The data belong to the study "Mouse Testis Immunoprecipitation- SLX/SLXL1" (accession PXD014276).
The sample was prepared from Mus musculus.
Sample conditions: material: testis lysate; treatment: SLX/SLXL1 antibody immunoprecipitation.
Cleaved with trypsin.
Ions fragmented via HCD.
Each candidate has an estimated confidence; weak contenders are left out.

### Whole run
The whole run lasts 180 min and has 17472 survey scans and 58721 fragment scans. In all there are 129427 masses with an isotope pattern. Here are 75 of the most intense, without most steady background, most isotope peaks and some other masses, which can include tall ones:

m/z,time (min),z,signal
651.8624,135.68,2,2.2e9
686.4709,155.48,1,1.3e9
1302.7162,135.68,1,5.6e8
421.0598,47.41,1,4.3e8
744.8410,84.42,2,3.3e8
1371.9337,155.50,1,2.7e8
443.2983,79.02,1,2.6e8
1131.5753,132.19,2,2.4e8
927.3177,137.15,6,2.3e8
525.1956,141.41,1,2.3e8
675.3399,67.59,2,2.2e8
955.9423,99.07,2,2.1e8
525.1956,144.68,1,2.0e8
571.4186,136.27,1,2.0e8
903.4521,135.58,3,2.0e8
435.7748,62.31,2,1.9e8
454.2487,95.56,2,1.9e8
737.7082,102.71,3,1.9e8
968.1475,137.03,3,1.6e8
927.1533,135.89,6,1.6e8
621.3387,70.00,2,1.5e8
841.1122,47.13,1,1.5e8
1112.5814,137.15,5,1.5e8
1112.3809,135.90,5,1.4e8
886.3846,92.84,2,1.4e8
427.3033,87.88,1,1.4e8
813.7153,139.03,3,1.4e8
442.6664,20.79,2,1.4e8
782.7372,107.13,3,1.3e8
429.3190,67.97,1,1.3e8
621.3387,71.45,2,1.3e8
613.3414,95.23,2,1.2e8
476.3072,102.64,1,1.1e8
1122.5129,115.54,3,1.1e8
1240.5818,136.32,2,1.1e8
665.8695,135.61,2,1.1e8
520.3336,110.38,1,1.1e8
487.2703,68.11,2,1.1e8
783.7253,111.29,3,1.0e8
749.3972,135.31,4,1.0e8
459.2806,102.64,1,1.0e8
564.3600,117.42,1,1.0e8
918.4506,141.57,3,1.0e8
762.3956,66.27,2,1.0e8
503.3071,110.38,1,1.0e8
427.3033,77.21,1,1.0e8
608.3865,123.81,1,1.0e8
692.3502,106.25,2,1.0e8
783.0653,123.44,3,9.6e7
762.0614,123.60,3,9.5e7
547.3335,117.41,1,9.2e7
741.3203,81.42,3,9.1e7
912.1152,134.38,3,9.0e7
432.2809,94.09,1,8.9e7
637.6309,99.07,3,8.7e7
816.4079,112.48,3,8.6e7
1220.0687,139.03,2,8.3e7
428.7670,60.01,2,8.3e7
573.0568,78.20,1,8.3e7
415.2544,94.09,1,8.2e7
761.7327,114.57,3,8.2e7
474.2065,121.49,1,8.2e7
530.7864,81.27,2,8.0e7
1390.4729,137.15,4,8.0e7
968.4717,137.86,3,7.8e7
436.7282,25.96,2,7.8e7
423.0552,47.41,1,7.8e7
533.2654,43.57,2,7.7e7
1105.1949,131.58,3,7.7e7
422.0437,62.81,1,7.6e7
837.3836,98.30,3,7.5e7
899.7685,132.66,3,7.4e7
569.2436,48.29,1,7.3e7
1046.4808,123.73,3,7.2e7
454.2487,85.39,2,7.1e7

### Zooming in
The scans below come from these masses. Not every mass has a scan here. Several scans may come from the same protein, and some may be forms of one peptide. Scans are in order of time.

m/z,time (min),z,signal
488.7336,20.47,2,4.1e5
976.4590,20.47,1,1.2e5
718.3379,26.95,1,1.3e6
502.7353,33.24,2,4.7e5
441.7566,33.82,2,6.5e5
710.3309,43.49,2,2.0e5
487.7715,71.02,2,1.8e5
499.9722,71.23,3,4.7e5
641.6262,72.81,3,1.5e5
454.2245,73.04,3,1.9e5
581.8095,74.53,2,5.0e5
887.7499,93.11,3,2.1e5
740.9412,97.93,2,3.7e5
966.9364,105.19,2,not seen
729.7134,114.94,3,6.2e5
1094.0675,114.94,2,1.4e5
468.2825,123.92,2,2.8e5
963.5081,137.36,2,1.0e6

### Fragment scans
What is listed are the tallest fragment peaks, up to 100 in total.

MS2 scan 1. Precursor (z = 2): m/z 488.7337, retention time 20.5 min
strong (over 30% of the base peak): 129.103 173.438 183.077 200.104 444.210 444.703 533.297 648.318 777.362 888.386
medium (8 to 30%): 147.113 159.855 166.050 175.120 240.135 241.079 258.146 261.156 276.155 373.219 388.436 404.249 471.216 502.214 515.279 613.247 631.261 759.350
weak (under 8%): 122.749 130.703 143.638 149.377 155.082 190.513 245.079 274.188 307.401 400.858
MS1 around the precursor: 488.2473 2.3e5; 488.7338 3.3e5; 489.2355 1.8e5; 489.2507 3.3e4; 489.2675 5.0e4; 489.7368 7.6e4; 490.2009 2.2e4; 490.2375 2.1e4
Annotated peaks: y1+ (147.113) | y2+ (276.155) | y3+ (404.249) | y4+ (533.297) | y5+ (648.318) | y6+ (777.362) | b2+ (200.104) | y1-H2O+ (129.103) | y2-H2O+ (258.146) | y4-H2O+ (515.279) | y6-H2O+ (759.350) | y7-NH3+ (888.386) | y7-H2O++ (444.210) | y7-NH3++ (444.703) | b2-NH3+ (183.077) | internal-EDEK (502.214)
Match: AQEDEKEK
How sure: 99%

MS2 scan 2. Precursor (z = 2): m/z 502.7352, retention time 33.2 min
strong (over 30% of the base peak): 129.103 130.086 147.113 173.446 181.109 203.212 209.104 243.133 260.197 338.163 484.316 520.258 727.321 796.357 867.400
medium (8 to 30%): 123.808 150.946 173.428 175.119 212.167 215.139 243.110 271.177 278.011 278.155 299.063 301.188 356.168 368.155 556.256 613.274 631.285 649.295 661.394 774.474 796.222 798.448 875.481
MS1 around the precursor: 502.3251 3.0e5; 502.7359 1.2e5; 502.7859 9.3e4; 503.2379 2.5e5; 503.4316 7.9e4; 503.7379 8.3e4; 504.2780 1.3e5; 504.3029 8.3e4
Annotated peaks: y1+ (147.113) | y2+ (278.155) | y5+ (520.258) | y6+ (649.295) | y7+ (796.357) | y8+ (867.400) | b2+ (209.104) | b3+ (356.168) | b4++ (243.110) | b5+ (556.256) | b6+ (613.274) | b7+ (727.321) | y1-H2O+ (129.103) | y1-NH3+ (130.086) | y6-H2O+ (631.285) | b3-H2O+ (338.163) | a2+ (181.109)
Match: HAFEAGNMK
How sure: 99%

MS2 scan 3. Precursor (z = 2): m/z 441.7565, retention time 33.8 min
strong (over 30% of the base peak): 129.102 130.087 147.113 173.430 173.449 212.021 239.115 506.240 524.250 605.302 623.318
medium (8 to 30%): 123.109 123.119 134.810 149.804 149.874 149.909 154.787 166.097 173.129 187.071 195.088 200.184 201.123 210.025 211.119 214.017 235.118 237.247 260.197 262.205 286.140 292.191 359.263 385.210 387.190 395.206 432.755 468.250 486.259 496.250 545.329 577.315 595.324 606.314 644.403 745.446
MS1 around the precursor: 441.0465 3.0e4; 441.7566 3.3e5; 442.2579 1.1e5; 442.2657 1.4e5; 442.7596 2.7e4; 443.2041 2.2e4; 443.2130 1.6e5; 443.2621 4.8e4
Annotated peaks: y1+ (147.113) | y2+ (260.197) | y3+ (359.263) | y5+ (545.329) | y6+ (644.403) | y7+ (745.446) | b2+ (239.115) | b4+ (395.206) | b5+ (524.250) | b6+ (623.318) | y1-H2O+ (129.102) | y1-NH3+ (130.087) | b5-H2O+ (506.240) | b6-H2O+ (605.302) | a2+ (211.119) | a5+ (496.250) | a6+ (595.324) | precursor-H2O++ (432.755) | internal-TV-CO (173.129) | internal-GE (187.071) | internal-TV (201.123) | internal-VGE (286.140) | internal-VGEV (385.210) | internal-TVGE (387.190)
Match: HTVGEVIK
How sure: 99%

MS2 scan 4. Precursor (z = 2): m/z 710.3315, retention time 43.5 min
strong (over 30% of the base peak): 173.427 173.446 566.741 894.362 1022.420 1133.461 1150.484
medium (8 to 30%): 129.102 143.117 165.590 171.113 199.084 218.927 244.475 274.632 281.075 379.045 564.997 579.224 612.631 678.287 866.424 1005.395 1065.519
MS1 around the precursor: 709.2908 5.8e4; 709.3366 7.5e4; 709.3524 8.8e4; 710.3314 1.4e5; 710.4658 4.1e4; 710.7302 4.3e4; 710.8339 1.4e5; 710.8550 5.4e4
Annotated peaks: y4+ (579.224) | y5+ (678.287) | y7+ (894.362) | y8+ (1022.420) | y9+ (1150.484) | b2+ (171.113) | y8-NH3+ (1005.395) | y9-NH3+ (1133.461) | y9-H2O++ (566.741) | a2+ (143.117)
Match: VAVQQSEVC(cam)EDR
How sure: 99%

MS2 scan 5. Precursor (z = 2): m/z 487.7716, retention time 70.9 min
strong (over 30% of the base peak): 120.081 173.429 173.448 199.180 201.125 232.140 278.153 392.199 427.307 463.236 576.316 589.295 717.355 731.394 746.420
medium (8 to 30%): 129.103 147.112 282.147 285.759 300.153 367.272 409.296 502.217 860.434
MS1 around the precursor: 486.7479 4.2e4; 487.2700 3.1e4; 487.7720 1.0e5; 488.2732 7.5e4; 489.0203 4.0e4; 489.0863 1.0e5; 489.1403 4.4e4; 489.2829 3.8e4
Annotated peaks: y1+ (147.112) | y2+ (278.153) | y3+ (392.199) | y4+ (463.236) | y5+ (576.316) | y7+ (746.420) | b3+ (300.153) | y1-H2O+ (129.103) | b3-H2O+ (282.147) | a2+ (201.125)
Match: EVAVLANMK
How sure: 99%

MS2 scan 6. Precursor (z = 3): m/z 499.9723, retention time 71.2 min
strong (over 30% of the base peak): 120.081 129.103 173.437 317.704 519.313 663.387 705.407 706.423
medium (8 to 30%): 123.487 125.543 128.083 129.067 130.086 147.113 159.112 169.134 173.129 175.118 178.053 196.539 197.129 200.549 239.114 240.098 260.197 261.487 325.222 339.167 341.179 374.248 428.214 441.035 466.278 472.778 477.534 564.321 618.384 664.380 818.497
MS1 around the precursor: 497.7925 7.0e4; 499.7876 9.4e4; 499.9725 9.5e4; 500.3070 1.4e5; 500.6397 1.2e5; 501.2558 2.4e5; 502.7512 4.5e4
Annotated peaks: y1+ (147.113) | y2+ (260.197) | y5+ (519.313) | y6+ (618.384) | y7+ (705.407) | y8+ (818.497) | y1-H2O+ (129.103) | y1-NH3+ (130.086) | b2-H2O+ (239.114) | b2-NH3+ (240.098) | b3-NH3+ (339.167) | b4-H2O+ (466.278) | b6-NH3+ (663.387) | internal-PV-CO (169.134) | internal-PV (197.129) | internal-VKP (325.222)
Match: QQVKPVISVTSALK
How sure: 90%

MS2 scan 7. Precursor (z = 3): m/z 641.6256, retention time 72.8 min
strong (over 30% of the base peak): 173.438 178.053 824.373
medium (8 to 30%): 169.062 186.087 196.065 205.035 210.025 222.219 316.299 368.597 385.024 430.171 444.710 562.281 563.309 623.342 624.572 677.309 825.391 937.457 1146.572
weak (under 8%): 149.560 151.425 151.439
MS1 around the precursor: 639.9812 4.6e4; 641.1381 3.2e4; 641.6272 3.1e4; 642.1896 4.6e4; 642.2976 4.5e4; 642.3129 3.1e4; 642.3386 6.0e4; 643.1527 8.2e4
Annotated peaks: y4+ (562.281) | y5+ (677.309) | y6+ (824.373) | y7+ (937.457) | b2+ (186.087) | b2-NH3+ (169.062) | internal-YEH (430.171)
Match: GQYEHYHAIFDQMQR
How sure: 90%

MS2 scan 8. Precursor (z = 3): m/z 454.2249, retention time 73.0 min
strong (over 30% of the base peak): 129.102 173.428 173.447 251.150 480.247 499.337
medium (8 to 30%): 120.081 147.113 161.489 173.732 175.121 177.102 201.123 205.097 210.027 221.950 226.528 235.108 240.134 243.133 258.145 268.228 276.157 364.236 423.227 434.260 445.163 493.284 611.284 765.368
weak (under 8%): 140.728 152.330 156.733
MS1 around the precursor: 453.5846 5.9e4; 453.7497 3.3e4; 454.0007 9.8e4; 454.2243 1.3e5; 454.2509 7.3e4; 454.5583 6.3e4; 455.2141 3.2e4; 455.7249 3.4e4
Annotated peaks: y1+ (147.113) | y2+ (276.157) | y3+ (423.227) | y4+ (480.247) | y5+ (611.284) | b2+ (251.150) | b3+ (364.236) | b4+ (493.284) | y1-H2O+ (129.102) | y2-H2O+ (258.145) | Imm-F (120.081)
Match: LHLEQEMGFEK
How sure: 99%

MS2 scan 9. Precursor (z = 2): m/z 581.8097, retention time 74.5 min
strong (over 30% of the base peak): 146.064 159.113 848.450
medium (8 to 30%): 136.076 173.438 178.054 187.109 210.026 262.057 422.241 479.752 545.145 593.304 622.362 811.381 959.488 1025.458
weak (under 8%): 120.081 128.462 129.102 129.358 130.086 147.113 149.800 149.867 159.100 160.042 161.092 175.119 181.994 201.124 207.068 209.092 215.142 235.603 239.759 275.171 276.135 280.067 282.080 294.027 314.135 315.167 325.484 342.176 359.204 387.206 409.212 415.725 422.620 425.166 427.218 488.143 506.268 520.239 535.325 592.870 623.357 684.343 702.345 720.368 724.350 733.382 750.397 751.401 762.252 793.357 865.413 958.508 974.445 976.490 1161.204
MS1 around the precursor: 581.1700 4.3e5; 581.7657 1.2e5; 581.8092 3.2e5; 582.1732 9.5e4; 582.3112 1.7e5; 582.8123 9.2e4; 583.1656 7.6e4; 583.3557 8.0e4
Annotated peaks: y1+ (147.113) | y2+ (275.171) | y3+ (422.241) | y4+ (535.325) | y5+ (622.362) | y6+ (751.401) | y7+ (848.450) | b2+ (187.109) | b3+ (315.167) | y1-H2O+ (129.102) | y1-NH3+ (130.086) | y7-H2O++ (415.725) | y8-H2O+ (958.508) | y8-NH3+ (959.488) | y8-H2O++ (479.752) | b7-NH3+ (724.350) | a2+ (159.113) | internal-PES (314.135) | internal-PESI (427.218) | internal-PESIFQ (702.345) | Imm-F (120.081)
Match: SVQPESIFQK
How sure: 99%

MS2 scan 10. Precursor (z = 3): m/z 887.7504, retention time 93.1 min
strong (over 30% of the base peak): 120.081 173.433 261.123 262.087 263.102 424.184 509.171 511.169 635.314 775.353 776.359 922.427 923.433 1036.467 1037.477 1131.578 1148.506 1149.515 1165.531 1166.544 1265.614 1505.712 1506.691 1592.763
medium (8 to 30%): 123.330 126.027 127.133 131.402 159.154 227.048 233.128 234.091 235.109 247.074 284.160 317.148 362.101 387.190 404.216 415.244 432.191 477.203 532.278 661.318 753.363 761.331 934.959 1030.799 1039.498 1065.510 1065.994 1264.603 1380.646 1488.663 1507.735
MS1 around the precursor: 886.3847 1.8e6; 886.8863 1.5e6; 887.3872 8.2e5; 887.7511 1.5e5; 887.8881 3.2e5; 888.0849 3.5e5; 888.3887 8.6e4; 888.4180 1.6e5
Annotated peaks: y5+ (635.314) | y9+ (1166.544) | y12+ (1505.712) | y12++ (753.363) | y13+ (1592.763) | y15++ (934.959) | b2+ (262.087) | b4+ (432.191) | y4-NH3++ (261.123) | y9-H2O+ (1148.506) | y9-NH3+ (1149.515) | y12-NH3+ (1488.663) | b7-H2O+ (775.353) | a2+ (234.091)
Match: TC(cam)IGTPYYLSPEIC(cam)ENKPYNNK
How sure: 90%
Likely interfering peptide: FDMDVQNFNEQQEK [z=2] - b2+ (263.102) | y3+ (404.216) | b4+ (509.171) | y4+ (532.278) | y5+ (661.318) | y7+ (922.427)

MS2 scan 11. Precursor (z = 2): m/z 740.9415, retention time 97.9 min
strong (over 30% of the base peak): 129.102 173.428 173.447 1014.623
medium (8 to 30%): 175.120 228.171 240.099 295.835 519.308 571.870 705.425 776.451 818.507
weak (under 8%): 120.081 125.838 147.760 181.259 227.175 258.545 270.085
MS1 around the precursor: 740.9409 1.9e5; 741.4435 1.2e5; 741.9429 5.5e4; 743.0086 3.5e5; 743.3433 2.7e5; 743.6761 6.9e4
Annotated peaks: y5+ (519.308) | y7+ (705.425) | y8+ (818.507) | y10+ (1014.623) | y11++ (571.870) | b2+ (240.099) | b7+ (776.451) | y1-H2O+ (129.102) | internal-VK (228.171)
Match: (pyro)-QQVKPVISVTSALK
How sure: 90%

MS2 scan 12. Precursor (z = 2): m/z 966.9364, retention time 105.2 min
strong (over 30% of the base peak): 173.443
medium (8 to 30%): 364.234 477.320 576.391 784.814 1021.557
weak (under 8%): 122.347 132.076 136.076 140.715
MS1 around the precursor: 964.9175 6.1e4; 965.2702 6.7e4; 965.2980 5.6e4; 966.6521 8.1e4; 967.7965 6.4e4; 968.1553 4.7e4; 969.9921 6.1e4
Annotated peaks: b3+ (364.234) | b4+ (477.320) | b5+ (576.391) | b10+ (1021.557) | Imm-Y (136.076)
Match: ILHLVMADGAYQEDNDE
How sure: 90%

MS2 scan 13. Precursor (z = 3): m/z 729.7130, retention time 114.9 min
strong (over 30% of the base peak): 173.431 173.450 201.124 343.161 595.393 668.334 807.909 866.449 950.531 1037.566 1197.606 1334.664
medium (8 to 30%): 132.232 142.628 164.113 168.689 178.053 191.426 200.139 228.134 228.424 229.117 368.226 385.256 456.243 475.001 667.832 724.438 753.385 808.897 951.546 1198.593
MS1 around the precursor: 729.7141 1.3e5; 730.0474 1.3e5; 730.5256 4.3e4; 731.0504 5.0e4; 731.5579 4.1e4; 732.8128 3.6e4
Annotated peaks: y3+ (385.256) | y5+ (595.393) | y6+ (724.438) | y8+ (950.531) | y9+ (1037.566) | y10+ (1197.606) | y15++ (866.449) | b2+ (229.117) | b3+ (343.161) | b4+ (456.243) | b12+ (1334.664) | b12++ (667.832) | y3-NH3+ (368.226) | y14-H2O++ (807.909) | a2+ (201.124) | internal-LN-CO (200.139) | internal-LN (228.134) | b12++ isotope (668.334)
Match: DLNLVQAVHC(cam)SPEEPIPIR
How sure: 99%

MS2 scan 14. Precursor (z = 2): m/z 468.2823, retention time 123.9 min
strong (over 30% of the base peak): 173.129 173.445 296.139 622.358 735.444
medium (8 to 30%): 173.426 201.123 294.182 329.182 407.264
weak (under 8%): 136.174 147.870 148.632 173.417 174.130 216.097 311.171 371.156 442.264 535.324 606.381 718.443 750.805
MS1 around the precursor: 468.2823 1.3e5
Annotated peaks: y2+ (294.182) | y3+ (407.264) | y4+ (535.324) | y5+ (622.358) | y6+ (735.444) | b2+ (201.123) | a2+ (173.129) | internal-SQ (216.097) | internal-LSQ-H2O (311.171) | internal-LSQ (329.182) | internal-LLSQ (442.264)
Match: SLLSQLFK
How sure: 99%

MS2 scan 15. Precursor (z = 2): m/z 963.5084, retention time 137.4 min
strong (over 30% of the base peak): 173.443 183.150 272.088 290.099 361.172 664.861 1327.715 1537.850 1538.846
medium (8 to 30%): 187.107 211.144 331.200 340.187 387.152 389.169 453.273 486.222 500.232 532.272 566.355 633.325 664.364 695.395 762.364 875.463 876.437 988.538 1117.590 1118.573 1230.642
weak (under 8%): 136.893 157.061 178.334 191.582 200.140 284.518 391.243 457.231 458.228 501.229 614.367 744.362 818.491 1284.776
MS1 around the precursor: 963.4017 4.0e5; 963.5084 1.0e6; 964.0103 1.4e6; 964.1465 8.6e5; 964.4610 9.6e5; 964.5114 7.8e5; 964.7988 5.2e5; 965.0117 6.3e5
Annotated peaks: y3+ (331.200) | y6+ (532.272) | y7+ (633.325) | y8+ (762.364) | y9+ (875.463) | y10+ (988.538) | y11+ (1117.590) | y12+ (1230.642) | y13+ (1327.715) | y13++ (664.364) | y15+ (1537.850) | b3+ (290.099) | b4+ (389.169) | b5+ (486.222) | y5-NH3+ (458.228) | y8-H2O+ (744.362) | b2-H2O+ (157.061) | b3-H2O+ (272.088) | a4+ (361.172) | internal-PL-CO (183.150) | internal-PL (211.144) | internal-PLE (340.187) | internal-LPLE (453.273) | internal-PLELL (566.355) | internal-PLELLE (695.395) | y13++ isotope (664.861) | y15+ isotope (1538.846)
Match: SSDVPLPLELLETGGSPSK
How sure: 99%

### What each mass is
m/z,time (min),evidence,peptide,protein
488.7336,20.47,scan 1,AQEDEKEK,Nek1
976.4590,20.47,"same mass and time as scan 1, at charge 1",AQEDEKEK,Nek1
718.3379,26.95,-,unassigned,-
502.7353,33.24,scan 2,HAFEAGNMK,Nek1
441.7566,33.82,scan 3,HTVGEVIK,Nek1
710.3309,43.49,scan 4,VAVQQSEVC(cam)EDR,Nek1
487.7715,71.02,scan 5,EVAVLANMK,Nek1
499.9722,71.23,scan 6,QQVKPVISVTSALK,Nek1
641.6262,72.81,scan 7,GQYEHYHAIFDQMQR,Nek1
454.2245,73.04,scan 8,LHLEQEMGFEK,Nek1
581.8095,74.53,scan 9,SVQPESIFQK,Nek1
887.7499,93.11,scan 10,TC(cam)IGTPYYLSPEIC(cam)ENKPYNNK,Nek1
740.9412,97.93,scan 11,(pyro)-QQVKPVISVTSALK,Nek1
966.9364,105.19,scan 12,ILHLVMADGAYQEDNDE,Nek1
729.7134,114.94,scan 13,DLNLVQAVHC(cam)SPEEPIPIR,Nek1
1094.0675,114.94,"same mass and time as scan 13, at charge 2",DLNLVQAVHC(cam)SPEEPIPIR,Nek1
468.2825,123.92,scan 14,SLLSQLFK,Nek1
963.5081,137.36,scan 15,SSDVPLPLELLETGGSPSK,Nek1

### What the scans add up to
- Scans 1, 2, 3, 4, 5, 6, 7, 8, 9, 10, 11, 12, 13, 14 and 15: 14 peptides of Serine/threonine-protein kinase Nek1 (Nek1, P51954). These scans cover residues 51-59, 162-183, 201-209, 233-240, 440-454, 603-635, 674-681, 737-744, 887-898, 928-937, 943-961, 1136-1146 and 1187-1203 of its 1203 residues.